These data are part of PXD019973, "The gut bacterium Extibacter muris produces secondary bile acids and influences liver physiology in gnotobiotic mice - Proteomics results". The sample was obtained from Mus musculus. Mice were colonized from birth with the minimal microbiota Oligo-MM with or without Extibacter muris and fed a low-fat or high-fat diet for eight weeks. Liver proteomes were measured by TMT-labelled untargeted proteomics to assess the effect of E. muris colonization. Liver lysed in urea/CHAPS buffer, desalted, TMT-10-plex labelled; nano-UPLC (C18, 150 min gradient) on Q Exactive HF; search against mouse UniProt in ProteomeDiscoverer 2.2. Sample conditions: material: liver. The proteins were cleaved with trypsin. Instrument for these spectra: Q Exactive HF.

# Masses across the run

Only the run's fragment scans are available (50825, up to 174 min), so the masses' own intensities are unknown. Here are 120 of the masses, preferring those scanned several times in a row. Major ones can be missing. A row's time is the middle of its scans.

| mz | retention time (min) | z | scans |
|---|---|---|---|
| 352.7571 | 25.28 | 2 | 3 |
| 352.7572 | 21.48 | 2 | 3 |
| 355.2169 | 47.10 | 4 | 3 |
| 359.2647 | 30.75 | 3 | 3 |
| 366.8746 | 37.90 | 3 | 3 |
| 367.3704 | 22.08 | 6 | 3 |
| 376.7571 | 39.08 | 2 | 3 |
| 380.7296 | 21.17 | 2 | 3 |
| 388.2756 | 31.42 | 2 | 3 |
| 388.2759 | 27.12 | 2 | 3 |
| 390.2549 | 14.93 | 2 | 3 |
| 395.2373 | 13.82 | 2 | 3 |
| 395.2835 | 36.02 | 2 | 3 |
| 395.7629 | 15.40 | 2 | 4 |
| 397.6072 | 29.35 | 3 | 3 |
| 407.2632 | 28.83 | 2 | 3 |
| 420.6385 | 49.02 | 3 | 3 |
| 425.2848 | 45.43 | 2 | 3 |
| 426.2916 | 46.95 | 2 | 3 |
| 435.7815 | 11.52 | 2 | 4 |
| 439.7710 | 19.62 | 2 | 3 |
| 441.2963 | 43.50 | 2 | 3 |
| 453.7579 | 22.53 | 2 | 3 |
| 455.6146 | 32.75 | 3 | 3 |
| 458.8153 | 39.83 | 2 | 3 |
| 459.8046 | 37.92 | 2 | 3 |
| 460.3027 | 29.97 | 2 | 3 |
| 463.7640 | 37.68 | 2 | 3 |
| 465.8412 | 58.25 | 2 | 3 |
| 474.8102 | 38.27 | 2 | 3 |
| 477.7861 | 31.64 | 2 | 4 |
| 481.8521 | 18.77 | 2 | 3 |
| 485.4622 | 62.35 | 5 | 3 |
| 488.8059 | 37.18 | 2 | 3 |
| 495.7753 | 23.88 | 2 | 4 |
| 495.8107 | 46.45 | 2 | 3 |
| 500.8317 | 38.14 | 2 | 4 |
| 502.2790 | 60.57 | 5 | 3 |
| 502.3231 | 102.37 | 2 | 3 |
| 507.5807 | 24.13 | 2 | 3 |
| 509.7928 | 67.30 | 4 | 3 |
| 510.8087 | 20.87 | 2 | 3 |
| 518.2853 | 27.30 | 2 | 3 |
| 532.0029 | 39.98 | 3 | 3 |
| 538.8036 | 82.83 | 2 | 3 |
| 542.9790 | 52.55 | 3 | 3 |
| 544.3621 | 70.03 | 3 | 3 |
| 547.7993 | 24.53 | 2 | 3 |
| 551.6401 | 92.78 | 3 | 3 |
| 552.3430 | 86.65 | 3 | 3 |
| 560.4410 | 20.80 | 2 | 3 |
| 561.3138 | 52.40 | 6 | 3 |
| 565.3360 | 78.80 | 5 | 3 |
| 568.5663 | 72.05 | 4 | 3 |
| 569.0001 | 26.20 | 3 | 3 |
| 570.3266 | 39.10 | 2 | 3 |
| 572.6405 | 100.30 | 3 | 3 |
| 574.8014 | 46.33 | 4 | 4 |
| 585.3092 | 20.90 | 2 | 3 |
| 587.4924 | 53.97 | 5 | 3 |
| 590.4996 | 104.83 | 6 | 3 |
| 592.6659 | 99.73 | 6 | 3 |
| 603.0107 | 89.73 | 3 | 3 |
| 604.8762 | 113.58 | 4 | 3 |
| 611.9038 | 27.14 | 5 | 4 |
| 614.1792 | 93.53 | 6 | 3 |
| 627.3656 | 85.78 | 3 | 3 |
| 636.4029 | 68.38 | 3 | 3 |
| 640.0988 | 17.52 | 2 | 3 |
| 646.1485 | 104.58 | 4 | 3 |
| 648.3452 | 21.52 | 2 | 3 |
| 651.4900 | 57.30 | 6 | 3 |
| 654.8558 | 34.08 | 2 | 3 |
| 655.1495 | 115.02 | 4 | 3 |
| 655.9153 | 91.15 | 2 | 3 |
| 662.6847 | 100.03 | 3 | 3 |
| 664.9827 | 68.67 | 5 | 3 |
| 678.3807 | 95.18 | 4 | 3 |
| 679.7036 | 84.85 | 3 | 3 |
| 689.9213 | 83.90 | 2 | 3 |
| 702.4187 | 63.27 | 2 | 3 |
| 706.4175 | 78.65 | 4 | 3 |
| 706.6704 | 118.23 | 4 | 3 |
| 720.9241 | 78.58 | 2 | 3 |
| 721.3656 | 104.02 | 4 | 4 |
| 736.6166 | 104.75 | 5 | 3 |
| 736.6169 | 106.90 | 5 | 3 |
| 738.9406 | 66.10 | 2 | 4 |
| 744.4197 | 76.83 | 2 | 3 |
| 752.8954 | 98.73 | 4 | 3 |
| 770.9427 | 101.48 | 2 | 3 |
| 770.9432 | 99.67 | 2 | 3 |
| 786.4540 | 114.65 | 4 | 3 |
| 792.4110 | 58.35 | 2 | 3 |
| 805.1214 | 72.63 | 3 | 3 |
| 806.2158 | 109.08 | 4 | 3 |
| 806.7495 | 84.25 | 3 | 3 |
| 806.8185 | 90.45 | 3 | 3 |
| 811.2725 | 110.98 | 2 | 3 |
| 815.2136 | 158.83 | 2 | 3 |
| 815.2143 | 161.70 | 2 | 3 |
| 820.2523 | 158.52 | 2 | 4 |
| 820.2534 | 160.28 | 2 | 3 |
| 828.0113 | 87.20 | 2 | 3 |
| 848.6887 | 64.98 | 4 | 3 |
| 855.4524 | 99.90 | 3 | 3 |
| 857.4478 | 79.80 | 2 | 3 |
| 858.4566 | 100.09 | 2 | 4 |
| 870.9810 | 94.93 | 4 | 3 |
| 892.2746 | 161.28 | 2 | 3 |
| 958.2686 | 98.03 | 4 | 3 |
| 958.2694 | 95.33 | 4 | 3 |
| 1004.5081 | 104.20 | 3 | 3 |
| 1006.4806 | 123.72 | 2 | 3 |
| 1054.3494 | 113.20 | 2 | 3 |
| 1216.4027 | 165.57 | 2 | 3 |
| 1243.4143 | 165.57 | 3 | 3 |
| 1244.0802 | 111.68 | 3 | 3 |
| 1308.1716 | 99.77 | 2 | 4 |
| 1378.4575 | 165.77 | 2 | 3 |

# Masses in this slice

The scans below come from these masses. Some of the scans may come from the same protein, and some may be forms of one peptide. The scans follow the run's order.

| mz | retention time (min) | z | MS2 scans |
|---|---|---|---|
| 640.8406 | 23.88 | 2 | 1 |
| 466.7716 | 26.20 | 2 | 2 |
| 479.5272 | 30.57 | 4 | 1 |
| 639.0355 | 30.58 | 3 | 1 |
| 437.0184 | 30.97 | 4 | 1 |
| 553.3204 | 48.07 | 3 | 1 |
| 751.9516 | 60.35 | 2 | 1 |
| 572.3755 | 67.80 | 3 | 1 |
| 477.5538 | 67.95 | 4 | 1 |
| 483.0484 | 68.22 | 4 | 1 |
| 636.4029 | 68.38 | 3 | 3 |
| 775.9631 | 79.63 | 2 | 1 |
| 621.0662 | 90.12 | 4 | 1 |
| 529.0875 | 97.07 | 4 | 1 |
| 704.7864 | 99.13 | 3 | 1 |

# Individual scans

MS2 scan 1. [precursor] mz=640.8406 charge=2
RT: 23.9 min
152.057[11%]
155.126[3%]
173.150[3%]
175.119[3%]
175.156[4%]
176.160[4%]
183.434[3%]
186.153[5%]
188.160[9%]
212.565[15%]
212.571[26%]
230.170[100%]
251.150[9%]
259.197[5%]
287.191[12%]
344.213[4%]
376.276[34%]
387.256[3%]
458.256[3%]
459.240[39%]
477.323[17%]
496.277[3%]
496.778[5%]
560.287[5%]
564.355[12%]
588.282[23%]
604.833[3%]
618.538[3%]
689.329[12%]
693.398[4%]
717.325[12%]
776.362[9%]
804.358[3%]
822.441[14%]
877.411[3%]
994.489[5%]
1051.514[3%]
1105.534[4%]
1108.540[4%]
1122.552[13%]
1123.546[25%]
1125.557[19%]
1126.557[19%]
Assignment: (+229.16)-GEDGESTK(+229.16)
Confidence: 99%
Explained peaks:
intact tag: 230.170
y_1+: 376.276
b_4+: 588.282
y_2+: 477.323
y_3+: 564.355
a_5+: 689.329
b_5+: 717.325
b_1+: 287.191
a_6+: 776.362
a_4+: 560.287
y_7+: 994.489
a_1+: 259.197
y_4+: 693.398
b_6+: 804.358

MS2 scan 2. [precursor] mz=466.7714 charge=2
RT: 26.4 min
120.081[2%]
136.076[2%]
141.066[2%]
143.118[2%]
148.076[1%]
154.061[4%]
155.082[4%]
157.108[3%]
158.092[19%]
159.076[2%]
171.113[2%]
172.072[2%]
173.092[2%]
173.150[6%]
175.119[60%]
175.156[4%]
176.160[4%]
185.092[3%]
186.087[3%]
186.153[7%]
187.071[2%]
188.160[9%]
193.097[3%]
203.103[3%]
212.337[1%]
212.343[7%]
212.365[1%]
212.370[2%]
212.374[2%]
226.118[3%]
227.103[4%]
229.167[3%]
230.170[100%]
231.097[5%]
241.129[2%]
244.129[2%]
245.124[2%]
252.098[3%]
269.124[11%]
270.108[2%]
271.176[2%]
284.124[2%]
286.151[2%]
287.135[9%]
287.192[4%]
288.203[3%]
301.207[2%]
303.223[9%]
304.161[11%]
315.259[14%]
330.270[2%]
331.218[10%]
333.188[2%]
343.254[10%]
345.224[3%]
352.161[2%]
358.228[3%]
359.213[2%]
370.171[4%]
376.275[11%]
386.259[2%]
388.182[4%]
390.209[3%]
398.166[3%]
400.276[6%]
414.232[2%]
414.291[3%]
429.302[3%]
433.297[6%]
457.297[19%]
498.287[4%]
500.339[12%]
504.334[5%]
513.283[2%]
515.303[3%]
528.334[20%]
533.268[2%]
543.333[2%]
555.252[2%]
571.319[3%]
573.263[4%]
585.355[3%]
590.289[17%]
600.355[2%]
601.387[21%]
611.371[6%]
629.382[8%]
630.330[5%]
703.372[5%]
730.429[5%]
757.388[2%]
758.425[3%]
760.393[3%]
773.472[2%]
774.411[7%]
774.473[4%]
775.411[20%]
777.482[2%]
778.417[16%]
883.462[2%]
Assignment: (+229.16)-IGGATER
Confidence: 99%
Explained peaks:
intact tag: 230.170
y_1+: 175.119
a_5+: 601.387
b_4+: 528.334
b_3+: 457.297
y_1-NH3+: 158.092
y_6+: 590.289
a_1+: 315.259
a_4+: 500.339
y_2+: 304.161
b_1+: 343.254
y_2-NH3+: 287.135
b_5+: 629.382
b_5-H2O+: 611.371
b_2+: 400.276
a_6+: 730.429
y_3-NH3+: 388.182
y_6-NH3+: 573.263
b_6+: 758.425
internal GGA: 186.087
a_3+: 429.302
y_1-H2O+: 157.108
y_2-H2O+: 286.151
y_5+: 533.268

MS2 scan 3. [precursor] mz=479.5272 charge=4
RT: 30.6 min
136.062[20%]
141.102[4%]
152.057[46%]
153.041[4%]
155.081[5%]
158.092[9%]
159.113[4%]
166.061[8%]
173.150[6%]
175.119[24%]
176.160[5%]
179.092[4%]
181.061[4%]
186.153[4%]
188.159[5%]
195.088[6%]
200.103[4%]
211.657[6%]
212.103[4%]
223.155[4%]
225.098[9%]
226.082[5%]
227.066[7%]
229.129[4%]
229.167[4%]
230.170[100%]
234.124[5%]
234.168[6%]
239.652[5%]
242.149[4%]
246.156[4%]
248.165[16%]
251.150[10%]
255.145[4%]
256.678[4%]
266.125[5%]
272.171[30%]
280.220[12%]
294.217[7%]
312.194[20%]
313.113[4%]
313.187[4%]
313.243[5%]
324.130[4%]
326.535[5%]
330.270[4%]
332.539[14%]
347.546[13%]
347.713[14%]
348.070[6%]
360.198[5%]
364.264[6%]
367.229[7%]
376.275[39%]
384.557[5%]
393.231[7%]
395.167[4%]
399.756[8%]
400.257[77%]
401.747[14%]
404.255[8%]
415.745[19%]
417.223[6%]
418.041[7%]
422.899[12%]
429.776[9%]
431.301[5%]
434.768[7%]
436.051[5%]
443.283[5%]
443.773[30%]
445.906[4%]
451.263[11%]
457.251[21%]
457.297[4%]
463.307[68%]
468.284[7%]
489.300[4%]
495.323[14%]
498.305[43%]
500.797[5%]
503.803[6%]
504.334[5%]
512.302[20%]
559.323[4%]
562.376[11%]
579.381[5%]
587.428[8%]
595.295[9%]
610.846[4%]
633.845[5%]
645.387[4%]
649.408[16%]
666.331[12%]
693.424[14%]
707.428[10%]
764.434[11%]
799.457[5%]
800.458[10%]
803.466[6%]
Assignment: (+229.16)-K(+229.16)PDSHQDSVSK(+229.16)
Confidence: 99%
Explained peaks:
intact tag: 230.170
b_3++: 400.257
y_2+: 463.307
y_1+: 376.275
b_4++: 443.773
b_5++: 512.302
y_4+: 649.408
b_7+++: 422.899
y_3+: 562.376
y_5+: 764.434
b_1+: 587.428
b_1++: 294.217
b_4-H2O++: 434.768
b_7++: 633.845
b_6+++: 384.557
y_2-H2O++: 223.155

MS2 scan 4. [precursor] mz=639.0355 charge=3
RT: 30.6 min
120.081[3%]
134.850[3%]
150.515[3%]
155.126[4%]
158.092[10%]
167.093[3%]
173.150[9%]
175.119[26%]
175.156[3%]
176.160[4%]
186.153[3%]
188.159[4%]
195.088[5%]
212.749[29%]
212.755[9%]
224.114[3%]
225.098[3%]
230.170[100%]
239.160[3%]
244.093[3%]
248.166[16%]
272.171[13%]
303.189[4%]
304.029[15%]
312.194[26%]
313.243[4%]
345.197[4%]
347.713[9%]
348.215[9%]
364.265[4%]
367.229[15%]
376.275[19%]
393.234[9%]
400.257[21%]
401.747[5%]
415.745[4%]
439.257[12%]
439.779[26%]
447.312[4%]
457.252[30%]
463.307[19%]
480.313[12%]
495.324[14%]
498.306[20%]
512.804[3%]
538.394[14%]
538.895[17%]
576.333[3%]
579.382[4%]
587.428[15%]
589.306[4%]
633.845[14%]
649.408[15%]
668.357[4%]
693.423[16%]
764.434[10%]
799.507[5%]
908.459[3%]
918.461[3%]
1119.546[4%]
Same neutral mass as scan 3, in a different charge state and at about the same time. Recurring here: scan 3's b_1+, b_3++, b_7++, y_1+, y_2+, y_4+ and y_5+.
Assignment: (+229.16)-K(+229.16)PDSHQDSVSK(+229.16)
Confidence: 98%
Explained peaks:
intact tag: 230.170
b_3++: 400.257
y_1+: 376.275
y_2+: 463.307
y_4+: 649.408
b_1+: 587.428
b_7++: 633.845
y_5+: 764.434
b_3+: 799.507
b_8-H2O++: 668.357
b_6++: 576.333

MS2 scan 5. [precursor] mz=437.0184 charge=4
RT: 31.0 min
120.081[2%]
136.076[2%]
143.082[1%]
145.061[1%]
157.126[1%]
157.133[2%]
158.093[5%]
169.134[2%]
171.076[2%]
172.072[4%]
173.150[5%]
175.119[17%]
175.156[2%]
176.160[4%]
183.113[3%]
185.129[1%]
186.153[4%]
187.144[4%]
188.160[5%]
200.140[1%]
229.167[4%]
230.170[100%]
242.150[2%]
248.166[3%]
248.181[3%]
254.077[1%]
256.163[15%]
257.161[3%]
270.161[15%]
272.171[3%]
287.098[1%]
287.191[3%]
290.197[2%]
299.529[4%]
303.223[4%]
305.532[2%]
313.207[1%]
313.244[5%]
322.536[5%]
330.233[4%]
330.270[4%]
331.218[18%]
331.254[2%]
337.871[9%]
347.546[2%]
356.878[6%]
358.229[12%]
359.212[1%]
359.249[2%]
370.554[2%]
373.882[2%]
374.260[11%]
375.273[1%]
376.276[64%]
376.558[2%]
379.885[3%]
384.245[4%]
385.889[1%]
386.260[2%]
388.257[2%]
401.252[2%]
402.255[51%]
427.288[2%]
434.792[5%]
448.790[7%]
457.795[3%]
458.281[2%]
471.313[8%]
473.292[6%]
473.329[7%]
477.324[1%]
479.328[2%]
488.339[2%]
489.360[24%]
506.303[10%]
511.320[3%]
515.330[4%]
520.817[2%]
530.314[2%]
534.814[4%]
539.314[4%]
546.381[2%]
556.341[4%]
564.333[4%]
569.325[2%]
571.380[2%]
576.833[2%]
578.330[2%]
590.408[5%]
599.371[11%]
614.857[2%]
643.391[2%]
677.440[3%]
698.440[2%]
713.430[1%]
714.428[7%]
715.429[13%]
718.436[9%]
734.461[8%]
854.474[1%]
Assignment: (+229.16)-TAHK(+229.16)N(+0.98)GSTLK(+229.16)
Confidence: 99%
Explained peaks:
intact tag: 230.170
y_1+: 376.276
b_2+: 402.255
y_2+: 489.360
b_1+: 331.218
b_3++: 270.161
a_2+: 374.260
b_5++: 506.303
b_5+++: 337.871
y_5+: 734.461
b_4++: 448.790
internal K(+229.16)N(+0.98): 473.292
b_6+++: 356.878
y_3+: 590.408
b_6++: 534.814
b_3+: 539.314
a_1+: 303.223
b_4+++: 299.529
b_2-H2O+: 384.245
a_3+: 511.320
y_3-NH3++: 287.191
y_4+: 677.440
b_7-H2O++: 569.325
b_7++: 578.330
internal K(+229.16)N(+0.98)G: 530.314
y_1-NH3+: 359.249
b_7+++: 385.889
internal GS: 145.061

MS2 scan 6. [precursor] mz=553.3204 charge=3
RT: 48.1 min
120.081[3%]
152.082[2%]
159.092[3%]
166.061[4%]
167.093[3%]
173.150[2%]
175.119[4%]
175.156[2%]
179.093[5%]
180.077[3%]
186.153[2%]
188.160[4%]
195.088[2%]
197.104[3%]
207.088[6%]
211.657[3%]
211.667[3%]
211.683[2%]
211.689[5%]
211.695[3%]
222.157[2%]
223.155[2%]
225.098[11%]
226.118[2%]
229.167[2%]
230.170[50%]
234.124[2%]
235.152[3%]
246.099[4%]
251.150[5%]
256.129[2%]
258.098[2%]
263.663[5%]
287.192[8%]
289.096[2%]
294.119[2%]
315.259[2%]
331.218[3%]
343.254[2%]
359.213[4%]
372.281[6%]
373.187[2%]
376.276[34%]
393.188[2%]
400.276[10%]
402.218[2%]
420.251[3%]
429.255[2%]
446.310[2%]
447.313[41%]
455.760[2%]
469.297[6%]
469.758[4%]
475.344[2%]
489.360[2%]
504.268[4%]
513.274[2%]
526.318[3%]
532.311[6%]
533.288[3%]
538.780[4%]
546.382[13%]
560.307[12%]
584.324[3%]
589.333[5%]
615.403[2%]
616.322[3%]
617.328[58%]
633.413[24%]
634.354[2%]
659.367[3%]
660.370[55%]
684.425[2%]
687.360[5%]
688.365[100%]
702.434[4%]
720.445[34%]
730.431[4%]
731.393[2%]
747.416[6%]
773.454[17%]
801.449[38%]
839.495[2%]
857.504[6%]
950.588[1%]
Assignment: (+229.16)-GLC(+57.02)GAIHSSVAK(+229.16)
Confidence: 99%
Explained peaks:
b_5+: 688.365
b_4+: 617.328
a_5+: 660.370
intact tag: 230.170
y_2+: 447.313
b_6+: 801.449
y_1+: 376.276
y_5+: 720.445
y_4+: 633.413
a_6+: 773.454
y_3+: 546.382
b_3+: 560.307
internal HS: 225.098
b_2+: 400.276
b_1+: 287.192
a_2+: 372.281
internal HS-H2O: 207.088
a_3+: 532.311
y_6+: 857.504
internal IH: 251.150
a_4+: 589.333
b_7++: 469.758
y_5-H2O+: 702.434
b_8-H2O++: 504.268
y_6-H2O++: 420.251
internal HS-CO: 197.104
y_6++: 429.255
internal IH-CO: 223.155
b_8++: 513.274
internal C(+57.02)GA: 289.096
y_6-H2O+: 839.495
y_4-H2O+: 615.403

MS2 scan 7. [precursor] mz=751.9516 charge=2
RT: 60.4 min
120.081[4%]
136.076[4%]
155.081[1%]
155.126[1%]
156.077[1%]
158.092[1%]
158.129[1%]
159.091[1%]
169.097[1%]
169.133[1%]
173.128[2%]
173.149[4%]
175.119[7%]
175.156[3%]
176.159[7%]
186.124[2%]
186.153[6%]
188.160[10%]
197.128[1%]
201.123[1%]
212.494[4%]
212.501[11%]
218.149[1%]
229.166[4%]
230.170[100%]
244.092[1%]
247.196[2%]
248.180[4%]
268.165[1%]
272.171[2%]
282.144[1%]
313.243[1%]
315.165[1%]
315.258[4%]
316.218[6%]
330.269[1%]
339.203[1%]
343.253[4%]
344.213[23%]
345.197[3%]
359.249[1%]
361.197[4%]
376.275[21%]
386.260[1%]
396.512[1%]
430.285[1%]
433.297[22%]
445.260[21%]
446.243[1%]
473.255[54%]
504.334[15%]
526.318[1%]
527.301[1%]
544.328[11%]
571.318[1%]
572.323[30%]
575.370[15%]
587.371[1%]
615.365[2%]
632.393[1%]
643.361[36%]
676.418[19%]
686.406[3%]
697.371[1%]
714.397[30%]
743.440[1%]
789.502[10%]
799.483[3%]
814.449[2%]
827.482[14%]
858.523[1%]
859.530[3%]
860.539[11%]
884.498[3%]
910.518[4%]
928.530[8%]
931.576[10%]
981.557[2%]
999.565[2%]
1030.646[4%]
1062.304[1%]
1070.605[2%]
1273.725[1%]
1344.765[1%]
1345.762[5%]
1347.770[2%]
Assignment: (+229.16)-NEVAALTAAGK(+229.16)
Confidence: 99%
Explained peaks:
intact tag: 230.170
b_2+: 473.255
b_4+: 643.361
b_3+: 572.323
b_5+: 714.397
b_1+: 344.213
y_2+: 433.297
a_2+: 445.260
y_1+: 376.275
y_5+: 676.418
y_3+: 504.334
y_4+: 575.370
b_6+: 827.482
a_3+: 544.328
y_7+: 860.539
y_6+: 789.502
y_8+: 931.576
b_7+: 928.530
a_1+: 316.218
b_7-H2O+: 910.518
y_9+: 1030.646
a_6+: 799.483
a_5+: 686.406
b_8+: 999.565
b_8-H2O+: 981.557
a_4+: 615.365
b_9+: 1070.605
prec-NH3++: 743.440
y_1-NH3+: 359.249
b_5-NH3+: 697.371

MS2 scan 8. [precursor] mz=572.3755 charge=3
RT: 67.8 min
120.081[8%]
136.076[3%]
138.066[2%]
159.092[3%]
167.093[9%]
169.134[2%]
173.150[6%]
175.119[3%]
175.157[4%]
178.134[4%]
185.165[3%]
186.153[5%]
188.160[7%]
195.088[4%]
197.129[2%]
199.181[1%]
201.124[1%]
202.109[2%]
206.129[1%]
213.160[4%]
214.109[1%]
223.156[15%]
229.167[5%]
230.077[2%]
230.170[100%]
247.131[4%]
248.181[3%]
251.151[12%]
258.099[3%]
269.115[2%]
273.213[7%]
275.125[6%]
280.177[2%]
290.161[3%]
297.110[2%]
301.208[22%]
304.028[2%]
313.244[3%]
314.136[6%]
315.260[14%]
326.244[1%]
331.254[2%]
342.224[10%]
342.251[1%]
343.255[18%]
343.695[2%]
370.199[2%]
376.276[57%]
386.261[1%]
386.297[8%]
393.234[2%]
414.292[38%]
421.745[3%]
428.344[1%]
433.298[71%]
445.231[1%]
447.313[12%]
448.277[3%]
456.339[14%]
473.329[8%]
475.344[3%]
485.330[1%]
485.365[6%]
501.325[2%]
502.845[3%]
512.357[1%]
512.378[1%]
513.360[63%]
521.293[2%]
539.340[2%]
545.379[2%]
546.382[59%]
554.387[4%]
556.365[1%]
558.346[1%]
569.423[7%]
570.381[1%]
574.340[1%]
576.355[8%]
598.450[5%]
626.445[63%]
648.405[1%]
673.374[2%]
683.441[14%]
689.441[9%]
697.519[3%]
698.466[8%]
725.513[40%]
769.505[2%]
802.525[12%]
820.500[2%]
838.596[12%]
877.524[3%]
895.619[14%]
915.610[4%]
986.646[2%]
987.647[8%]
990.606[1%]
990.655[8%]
Assignment: (+229.16)-AIVIVLGHHLGK(+229.16)
Confidence: 99%
Explained peaks:
intact tag: 230.170
y_2+: 433.298
b_3+: 513.360
b_4+: 626.445
y_3+: 546.382
y_1+: 376.276
b_5+: 725.513
b_2+: 414.292
b_1+: 301.208
internal HL-CO: 223.156
y_4+: 683.441
b_7+: 895.619
b_6+: 838.596
internal HL: 251.151
y_4++: 342.224
internal GH-CO: 167.093
a_2+: 386.297
a_1+: 273.213
a_3+: 485.365
internal HH: 275.125
a_4+: 598.450
internal HH-CO: 247.131
internal GH: 195.088
internal IV: 213.160
a_5+: 697.519
internal IV-CO: 185.165
y_6+: 877.524
y_5+: 820.500
y_7+: 990.606
internal IVI: 326.244
internal LGHH: 445.231

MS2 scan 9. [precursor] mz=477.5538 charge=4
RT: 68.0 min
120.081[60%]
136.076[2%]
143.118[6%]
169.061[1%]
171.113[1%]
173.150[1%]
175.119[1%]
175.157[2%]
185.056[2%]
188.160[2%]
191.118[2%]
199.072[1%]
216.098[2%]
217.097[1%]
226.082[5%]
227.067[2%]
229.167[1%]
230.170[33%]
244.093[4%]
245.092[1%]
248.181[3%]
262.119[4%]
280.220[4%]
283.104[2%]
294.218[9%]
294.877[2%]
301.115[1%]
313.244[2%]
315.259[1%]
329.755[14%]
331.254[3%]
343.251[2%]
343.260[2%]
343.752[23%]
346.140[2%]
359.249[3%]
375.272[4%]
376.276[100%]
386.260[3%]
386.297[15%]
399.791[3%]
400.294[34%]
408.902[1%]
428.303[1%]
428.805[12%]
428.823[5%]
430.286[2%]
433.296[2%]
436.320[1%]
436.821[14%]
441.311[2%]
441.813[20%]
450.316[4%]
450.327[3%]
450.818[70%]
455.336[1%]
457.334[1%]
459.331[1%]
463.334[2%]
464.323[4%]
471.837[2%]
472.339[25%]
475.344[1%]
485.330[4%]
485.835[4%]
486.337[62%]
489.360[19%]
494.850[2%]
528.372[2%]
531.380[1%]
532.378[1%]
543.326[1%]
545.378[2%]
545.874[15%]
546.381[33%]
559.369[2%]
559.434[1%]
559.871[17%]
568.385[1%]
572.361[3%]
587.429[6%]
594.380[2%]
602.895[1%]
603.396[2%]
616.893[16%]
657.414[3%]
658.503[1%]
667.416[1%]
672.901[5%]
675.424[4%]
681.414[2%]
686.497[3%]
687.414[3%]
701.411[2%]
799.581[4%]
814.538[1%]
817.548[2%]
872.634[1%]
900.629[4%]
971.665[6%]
Assignment: (+229.16)-K(+229.16)VITAFNEGLK(+229.16)
Confidence: 99%
Explained peaks:
y_1+: 376.276
b_4++: 450.818
b_5++: 486.337
immonium F: 120.081
b_3++: 400.294
y_3+: 546.381
intact tag: 230.170
b_2++: 343.752
b_4-H2O++: 441.813
y_2+: 489.360
b_6++: 559.871
b_7++: 616.893
b_1++: 294.218
internal GL-CO: 143.118
b_1+: 587.429
b_5+: 971.665
b_8-NH3++: 672.901
internal NE-H2O: 226.082
b_3+: 799.581
internal FN: 262.119
b_4+: 900.629
internal NE: 244.093
y_4+: 675.424
b_2+: 686.497
y_1-NH3+: 359.249
y_4-H2O+: 657.414
b_8++: 681.414
y_3-H2O+: 528.372
internal NE-CO: 216.098
internal NEG-H2O: 283.104
b_9-NH3++: 701.411
a_2+: 658.503
a_1+: 559.434
a_4+: 872.634
internal NEG: 301.115
internal GL: 171.113

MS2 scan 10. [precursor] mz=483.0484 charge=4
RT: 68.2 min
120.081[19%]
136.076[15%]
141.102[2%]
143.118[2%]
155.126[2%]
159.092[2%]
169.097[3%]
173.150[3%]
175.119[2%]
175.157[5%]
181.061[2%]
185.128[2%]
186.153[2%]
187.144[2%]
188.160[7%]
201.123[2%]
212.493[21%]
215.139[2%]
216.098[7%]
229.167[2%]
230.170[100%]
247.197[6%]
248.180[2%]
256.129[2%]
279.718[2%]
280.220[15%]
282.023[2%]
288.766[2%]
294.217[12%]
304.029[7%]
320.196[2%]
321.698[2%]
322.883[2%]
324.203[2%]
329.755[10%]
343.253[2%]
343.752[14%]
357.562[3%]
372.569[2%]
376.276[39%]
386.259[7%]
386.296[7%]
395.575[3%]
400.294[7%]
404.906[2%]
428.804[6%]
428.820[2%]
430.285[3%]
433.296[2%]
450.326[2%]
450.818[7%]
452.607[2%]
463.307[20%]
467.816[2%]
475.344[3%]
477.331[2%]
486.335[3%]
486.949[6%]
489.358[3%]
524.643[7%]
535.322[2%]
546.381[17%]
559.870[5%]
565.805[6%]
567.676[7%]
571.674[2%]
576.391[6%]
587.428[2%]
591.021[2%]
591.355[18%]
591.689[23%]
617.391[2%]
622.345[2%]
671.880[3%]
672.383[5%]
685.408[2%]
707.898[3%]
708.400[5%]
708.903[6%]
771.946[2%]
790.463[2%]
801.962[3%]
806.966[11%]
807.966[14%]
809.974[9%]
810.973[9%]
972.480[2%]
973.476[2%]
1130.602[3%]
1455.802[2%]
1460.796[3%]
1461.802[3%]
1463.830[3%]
Against scan 9, the neutral mass is about 21.98 Da heavier. Recurring here: that scan's b_2++, b_3++, b_4++, b_5++, b_6++, y_1+, y_2+ and y_3+.
Assignment: (+229.16)-K(+229.16)VITAFNEGLK(+229.16), carrying a sodium ion in place of a proton (+21.982 Da) at an undetermined site
Confidence: 90%
Explained peaks:
intact tag: 230.170
y_1+: 376.276
immonium F: 120.081
y_3+: 546.381
b_2++: 343.752
b_1++: 294.217
b_4++: 450.818
b_3++: 400.294
y_8++: 565.805
b_6++: 559.870
y_10++ isotope: 672.383
y_10++: 671.880
y_2+: 489.358
y_8+: 1130.602
b_5++: 486.335
b_1+: 587.428
y_9++: 622.345
b_5-H2O++: 477.331

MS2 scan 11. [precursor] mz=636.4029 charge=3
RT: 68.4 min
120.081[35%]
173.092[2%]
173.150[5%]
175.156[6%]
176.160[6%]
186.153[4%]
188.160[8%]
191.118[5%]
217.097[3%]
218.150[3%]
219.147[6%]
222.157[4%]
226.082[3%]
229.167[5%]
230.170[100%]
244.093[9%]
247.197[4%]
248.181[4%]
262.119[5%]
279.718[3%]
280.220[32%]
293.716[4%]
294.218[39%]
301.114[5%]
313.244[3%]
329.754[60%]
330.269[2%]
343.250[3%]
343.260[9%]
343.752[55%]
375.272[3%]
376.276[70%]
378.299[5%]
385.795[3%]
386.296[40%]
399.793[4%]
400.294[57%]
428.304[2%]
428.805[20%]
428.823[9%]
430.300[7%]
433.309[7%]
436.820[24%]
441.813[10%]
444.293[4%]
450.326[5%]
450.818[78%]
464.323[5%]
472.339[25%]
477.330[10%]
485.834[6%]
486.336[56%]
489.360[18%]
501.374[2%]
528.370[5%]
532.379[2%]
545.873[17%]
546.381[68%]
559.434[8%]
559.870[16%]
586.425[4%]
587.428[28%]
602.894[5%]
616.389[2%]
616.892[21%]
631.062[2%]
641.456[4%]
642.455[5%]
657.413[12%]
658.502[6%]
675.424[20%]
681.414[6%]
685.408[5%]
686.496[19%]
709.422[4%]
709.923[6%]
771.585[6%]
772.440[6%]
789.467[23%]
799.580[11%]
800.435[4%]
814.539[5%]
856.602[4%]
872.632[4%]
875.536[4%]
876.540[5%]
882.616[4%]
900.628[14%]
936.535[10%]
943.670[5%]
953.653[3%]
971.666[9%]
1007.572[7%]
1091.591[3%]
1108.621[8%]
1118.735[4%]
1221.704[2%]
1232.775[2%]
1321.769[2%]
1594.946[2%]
Same neutral mass as scan 9, at another charge and at about the same time. Recurring here: scan 9's b_5++, b_6++, b_7++, b_8++, y_1+, y_2+, y_3+ and y_4+.
Assignment: (+229.16)-K(+229.16)VITAFNEGLK(+229.16)
Confidence: 99%
Explained peaks:
intact tag: 230.170
b_4++: 450.818
y_1+: 376.276
y_3+: 546.381
b_3++: 400.294
b_5++: 486.336
b_2++: 343.752
b_1++: 294.218
immonium F: 120.081
b_1+: 587.428
y_5+: 789.467
b_7++: 616.892
y_4+: 675.424
b_2+: 686.496
y_2+: 489.360
b_6++: 559.870
b_4+: 900.628
y_4-H2O+: 657.413
b_3+: 799.580
y_6+: 936.535
b_4-H2O++: 441.813
b_5-H2O++: 477.330
internal NE: 244.093
b_5+: 971.666
y_8+: 1108.621
a_1+: 559.434
y_7+: 1007.572
b_9++: 709.923
b_8++: 681.414
a_3+: 771.585
a_2+: 658.502
y_5-NH3+: 772.440
internal NEG: 301.114
y_3-H2O+: 528.370
internal FN: 262.119
a_5+: 943.670
b_4-H2O+: 882.616
a_4+: 872.632
b_6+: 1118.735
b_5-H2O+: 953.653
y_8-NH3+: 1091.591
internal NE-H2O: 226.082
b_7+: 1232.775
internal TA: 173.092
y_9+: 1221.704

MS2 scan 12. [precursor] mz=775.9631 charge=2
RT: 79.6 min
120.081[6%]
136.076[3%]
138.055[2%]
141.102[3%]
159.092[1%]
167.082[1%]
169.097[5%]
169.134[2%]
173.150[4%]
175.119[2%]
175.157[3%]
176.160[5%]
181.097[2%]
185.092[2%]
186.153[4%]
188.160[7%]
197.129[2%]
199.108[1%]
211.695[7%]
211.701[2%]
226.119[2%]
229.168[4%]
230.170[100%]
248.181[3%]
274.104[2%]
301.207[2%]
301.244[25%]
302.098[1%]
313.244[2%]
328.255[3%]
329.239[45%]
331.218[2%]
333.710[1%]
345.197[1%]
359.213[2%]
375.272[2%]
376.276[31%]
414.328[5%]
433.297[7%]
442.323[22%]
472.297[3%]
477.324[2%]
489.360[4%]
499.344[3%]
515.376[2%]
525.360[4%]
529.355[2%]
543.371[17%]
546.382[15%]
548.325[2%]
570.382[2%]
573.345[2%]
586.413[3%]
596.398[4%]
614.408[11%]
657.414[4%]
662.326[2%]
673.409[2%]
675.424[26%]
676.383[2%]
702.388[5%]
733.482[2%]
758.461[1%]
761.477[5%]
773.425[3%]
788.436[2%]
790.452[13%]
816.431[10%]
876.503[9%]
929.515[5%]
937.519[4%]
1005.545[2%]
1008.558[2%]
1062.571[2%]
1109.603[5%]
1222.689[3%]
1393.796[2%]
Against scan 9, this peptide measures about 356.27 Da lighter. The peaks in common include scan 9's y_1+, y_2+, y_3+ and y_4+.
Assignment: (+229.16)-VITAFN(+0.98)EGLK(+229.16)
Confidence: 99%
Explained peaks:
intact tag: 230.170
b_1+: 329.239
y_1+: 376.276
y_4+: 675.424
a_1+: 301.244
b_2+: 442.323
b_3+: 543.371
y_3+: 546.382
y_5+: 790.452
b_4+: 614.408
b_6+: 876.503
immonium F: 120.081
a_2+: 414.328
b_5+: 761.477
y_8+: 1109.603
y_6+: 937.519
y_2+: 489.360
y_4-H2O+: 657.414
b_3-H2O+: 525.360
b_4-H2O+: 596.398
a_4+: 586.413
y_9+: 1222.689
y_5-NH3+: 773.425
y_7+: 1008.558
y_3-NH3+: 529.355
a_5+: 733.482
b_7+: 1005.545
a_3+: 515.376
b_8+: 1062.571
internal N(+0.98)EG: 302.098

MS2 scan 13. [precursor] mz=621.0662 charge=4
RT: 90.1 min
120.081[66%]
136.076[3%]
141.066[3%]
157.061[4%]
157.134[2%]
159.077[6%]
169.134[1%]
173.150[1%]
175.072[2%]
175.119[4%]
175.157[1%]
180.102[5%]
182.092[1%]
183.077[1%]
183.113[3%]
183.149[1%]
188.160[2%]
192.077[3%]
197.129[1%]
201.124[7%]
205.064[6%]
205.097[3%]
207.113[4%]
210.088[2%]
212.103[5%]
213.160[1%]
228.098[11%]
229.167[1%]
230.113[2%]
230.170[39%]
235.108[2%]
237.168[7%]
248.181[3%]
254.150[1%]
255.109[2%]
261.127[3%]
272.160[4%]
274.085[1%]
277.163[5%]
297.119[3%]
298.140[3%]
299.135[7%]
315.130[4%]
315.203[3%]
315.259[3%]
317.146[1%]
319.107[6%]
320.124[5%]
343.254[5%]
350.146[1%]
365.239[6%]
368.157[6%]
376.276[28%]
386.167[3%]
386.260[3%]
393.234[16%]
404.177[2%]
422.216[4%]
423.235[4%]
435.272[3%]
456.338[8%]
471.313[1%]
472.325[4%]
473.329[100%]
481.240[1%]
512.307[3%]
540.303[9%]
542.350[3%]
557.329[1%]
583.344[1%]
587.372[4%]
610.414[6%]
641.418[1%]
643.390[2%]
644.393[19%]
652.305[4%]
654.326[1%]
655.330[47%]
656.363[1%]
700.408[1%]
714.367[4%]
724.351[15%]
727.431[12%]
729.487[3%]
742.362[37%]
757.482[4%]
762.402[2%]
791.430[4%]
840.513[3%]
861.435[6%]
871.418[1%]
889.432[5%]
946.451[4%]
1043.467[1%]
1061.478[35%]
Assignment: (+229.16)-YFDSFGDLSSASAIM(+15.99)GNPK(+229.16)
Confidence: 99%
Explained peaks:
y_2+: 473.329
immonium F: 120.081
b_3+: 655.330
intact tag: 230.170
b_4+: 742.362
b_7+: 1061.478
y_1+: 376.276
y_4+: 644.393
b_1+: 393.234
b_4-H2O+: 724.351
y_5-CH4SO+: 727.431
b_2+: 540.303
internal LS: 201.124
y_2++: 237.168
internal SA: 159.077
a_1+: 365.239
y_15-H2O++: 861.435
internal M(+15.99)GN: 319.107
internal M(+15.99)G: 205.064
internal NP: 212.103
internal FGD: 320.124
b_5+: 889.432
y_5+: 791.430
b_6+: 946.451
internal SS-H2O: 157.061
internal SF-CO: 207.113
internal SAI: 272.160
y_3+: 587.372
a_4+: 714.367
internal LS-H2O: 183.113
internal IM(+15.99): 261.127
y_6-CH4SO+: 840.513
internal SA-H2O: 141.066
immonium Y: 136.076
a_2+: 512.307
internal FG: 205.097
internal SS: 175.072
internal ASA: 230.113
internal SF: 235.108
internal SASA: 317.146
b_5-H2O+: 871.418
b_7-H2O+: 1043.467
internal SAI-H2O: 254.150

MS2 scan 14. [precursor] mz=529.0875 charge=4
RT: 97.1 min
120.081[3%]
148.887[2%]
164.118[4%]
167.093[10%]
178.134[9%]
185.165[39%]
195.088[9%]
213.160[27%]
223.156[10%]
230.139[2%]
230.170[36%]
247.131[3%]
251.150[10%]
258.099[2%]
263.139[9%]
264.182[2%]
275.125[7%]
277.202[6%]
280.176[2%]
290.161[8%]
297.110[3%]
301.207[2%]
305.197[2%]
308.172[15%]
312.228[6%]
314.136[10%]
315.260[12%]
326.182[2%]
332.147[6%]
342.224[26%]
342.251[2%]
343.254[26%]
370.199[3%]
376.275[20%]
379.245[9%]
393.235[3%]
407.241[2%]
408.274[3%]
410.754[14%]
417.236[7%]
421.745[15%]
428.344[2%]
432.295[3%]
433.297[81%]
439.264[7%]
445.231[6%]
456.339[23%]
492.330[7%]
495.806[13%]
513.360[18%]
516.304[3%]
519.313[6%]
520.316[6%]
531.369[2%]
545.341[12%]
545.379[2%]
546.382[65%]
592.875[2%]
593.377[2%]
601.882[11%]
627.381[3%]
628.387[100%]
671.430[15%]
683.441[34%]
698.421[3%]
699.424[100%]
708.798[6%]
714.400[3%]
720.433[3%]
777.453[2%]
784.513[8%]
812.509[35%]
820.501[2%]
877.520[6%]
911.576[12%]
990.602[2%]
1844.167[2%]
Compared with scan 8, the neutral mass is about 398.22 Da heavier. Shared peaks include that scan's y_1+, y_2+, y_3+, y_4+, y_4++, y_5+, y_6+ and y_7+. Moved by the same mass: that scan's b_1+ to 699.424 (b_5+ here), b_2+ to 812.509 (b_6+ here), b_3+ to 911.576 (b_7+ here).
Assignment: (+229.16)-LLGN(+0.98)AIVIVLGHHLGK(+229.16)
Confidence: 99%
Explained peaks:
b_4+: 628.387
b_5+: 699.424
y_2+: 433.297
y_3+: 546.382
internal IV-CO: 185.165
intact tag: 230.170
b_6+: 812.509
y_4+: 683.441
internal IV: 213.160
y_4++: 342.224
b_1+: 343.254
b_2+: 456.339
y_1+: 376.275
b_3+: 513.360
a_5+: 671.430
internal LGH: 308.172
y_5++: 410.754
y_7++: 495.806
b_7+: 911.576
y_8++: 545.341
a_1+: 315.260
y_9++: 601.882
internal HL: 251.150
internal HL-CO: 223.156
internal GH-CO: 167.093
internal GH: 195.088
a_6+: 784.513
y_6++: 439.264
internal HH: 275.125
internal VIV: 312.228
y_6+: 877.520
internal GHH: 332.147
internal LGHH: 445.231
internal HH-CO: 247.131
y_7+: 990.602
internal VLGH: 407.241
y_5+: 820.501
a_2+: 428.344

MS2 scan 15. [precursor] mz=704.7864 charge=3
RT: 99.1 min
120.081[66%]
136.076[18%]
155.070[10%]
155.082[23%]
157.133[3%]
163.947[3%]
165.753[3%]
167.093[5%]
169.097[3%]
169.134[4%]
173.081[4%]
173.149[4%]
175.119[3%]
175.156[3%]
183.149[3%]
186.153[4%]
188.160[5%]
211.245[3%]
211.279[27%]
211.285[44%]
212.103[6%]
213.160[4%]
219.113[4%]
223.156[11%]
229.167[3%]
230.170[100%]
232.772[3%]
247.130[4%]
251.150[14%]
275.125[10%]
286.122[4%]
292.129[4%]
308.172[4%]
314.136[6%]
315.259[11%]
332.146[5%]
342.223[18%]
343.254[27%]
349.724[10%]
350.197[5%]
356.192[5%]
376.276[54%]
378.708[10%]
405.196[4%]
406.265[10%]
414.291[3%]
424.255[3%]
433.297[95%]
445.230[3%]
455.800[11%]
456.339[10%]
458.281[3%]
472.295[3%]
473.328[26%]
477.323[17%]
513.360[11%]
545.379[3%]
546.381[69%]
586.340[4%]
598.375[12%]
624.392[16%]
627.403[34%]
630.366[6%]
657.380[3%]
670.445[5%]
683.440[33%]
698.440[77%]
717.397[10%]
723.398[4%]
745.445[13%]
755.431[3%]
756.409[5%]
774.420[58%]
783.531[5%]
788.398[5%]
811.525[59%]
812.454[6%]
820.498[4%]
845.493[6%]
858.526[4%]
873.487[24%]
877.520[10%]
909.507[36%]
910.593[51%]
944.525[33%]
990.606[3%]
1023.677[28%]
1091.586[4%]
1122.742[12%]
Against scan 14, this peptide measures about 0.98 Da lighter. The peaks in common include scan 14's y_1+, y_2+, y_3+, y_4+, y_4++, y_5+, y_6+ and y_7+. Moved by the same mass: that scan's b_4+ to 627.403, b_5+ to 698.440, b_6+ to 811.525, b_7+ to 910.593.
Assignment: (+229.16)-LLGNAIVIVLGHHLGK(+229.16)
Confidence: 99%
Explained peaks:
intact tag: 230.170
y_2+: 433.297
b_5+: 698.440
y_3+: 546.381
b_6+: 811.525
y_1+: 376.276
b_7+: 910.593
b_4+: 627.403
y_4+: 683.440
b_8+: 1023.677
b_1+: 343.254
y_4++: 342.223
internal HL: 251.150
b_9+: 1122.742
internal HL-CO: 223.156
a_1+: 315.259
b_3+: 513.360
b_2+: 456.339
internal HH: 275.125
y_6+: 877.520
a_6+: 783.531
a_5+: 670.445
internal LGNA: 356.192
internal GHH: 332.146
internal IV: 213.160
y_5+: 820.498
internal LGH: 308.172
internal HH-CO: 247.130
y_7+: 990.606
internal LGHH: 445.230
Looks chimeric with: (+229.16)-AISESGVAFIPGMFTK(+229.16), charge 3, m/z 705.06; its peaks: b_2+ 414.291, y_2+ 477.323, y_3+ 624.392, b_4+ 630.366, b_5+ 717.397, y_4+ 755.431, b_6+ 774.420, y_5+ 812.454, b_7+ 873.487, y_6+ 909.507, b_8+ 944.525

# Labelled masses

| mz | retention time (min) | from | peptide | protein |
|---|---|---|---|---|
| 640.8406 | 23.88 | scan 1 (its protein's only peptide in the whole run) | (+229.16)-GEDGESTK(+229.16) | Mycbp2 (rests on one peptide) |
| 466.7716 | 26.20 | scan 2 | (+229.16)-IGGATER | Fh |
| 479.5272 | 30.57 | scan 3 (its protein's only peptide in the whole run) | (+229.16)-K(+229.16)PDSHQDSVSK(+229.16) | Washc2 (rests on one peptide) |
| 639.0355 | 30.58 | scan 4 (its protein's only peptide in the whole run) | (+229.16)-K(+229.16)PDSHQDSVSK(+229.16) | Washc2 (rests on one peptide) |
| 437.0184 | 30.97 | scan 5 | (+229.16)-TAHK(+229.16)N(+0.98)GSTLK(+229.16) | Fh |
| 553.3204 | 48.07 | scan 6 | (+229.16)-GLC(+57.02)GAIHSSVAK(+229.16) | Atp5f1c |
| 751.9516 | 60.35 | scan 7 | (+229.16)-NEVAALTAAGK(+229.16) | Atp5f1c |
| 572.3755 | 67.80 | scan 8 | (+229.16)-AIVIVLGHHLGK(+229.16) | Hbb-b2 (or a close relative) |
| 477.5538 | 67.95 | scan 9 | (+229.16)-K(+229.16)VITAFNEGLK(+229.16) | Hbb-b2 (or a close relative) |
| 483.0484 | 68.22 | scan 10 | (+229.16)-K(+229.16)VITAFNEGLK(+229.16), carrying a sodium ion in place of a proton (+21.982 Da) at an undetermined site | Hbb-b2 (or a close relative) |
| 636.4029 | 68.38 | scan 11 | (+229.16)-K(+229.16)VITAFNEGLK(+229.16) | Hbb-b2 (or a close relative) |
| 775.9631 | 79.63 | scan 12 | (+229.16)-VITAFN(+0.98)EGLK(+229.16) | Hbb-b2 (or a close relative) |
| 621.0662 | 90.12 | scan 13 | (+229.16)-YFDSFGDLSSASAIM(+15.99)GNPK(+229.16) | Hbb-b2 (or a close relative) |
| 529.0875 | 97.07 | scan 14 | (+229.16)-LLGN(+0.98)AIVIVLGHHLGK(+229.16) | Hbb-b2 (or a close relative) |
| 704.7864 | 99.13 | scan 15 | (+229.16)-LLGNAIVIVLGHHLGK(+229.16) | Hbb-b2 (or a close relative) |

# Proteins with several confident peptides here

- Scans 2 and 5: 2 peptides of Fumarate hydratase, mitochondrial (Fh, P97807). These scans cover residues 78-84 and 471-480 of its 507 residues.
- Scans 6 and 7: 2 peptides of ATP synthase F(1) complex subunit gamma, mitochondrial (Atp5f1c, Q91VR2). These scans cover residues 101-112 and 116-126 of its 298 residues.
- Scans 8, 9, 10, 11, 12, 13, 14 and 15: 5 peptides of Hemoglobin subunit beta-2 (Hbb-b2, P02089). These scans cover residues 42-60, 67-77 and 106-121 of its 147 residues.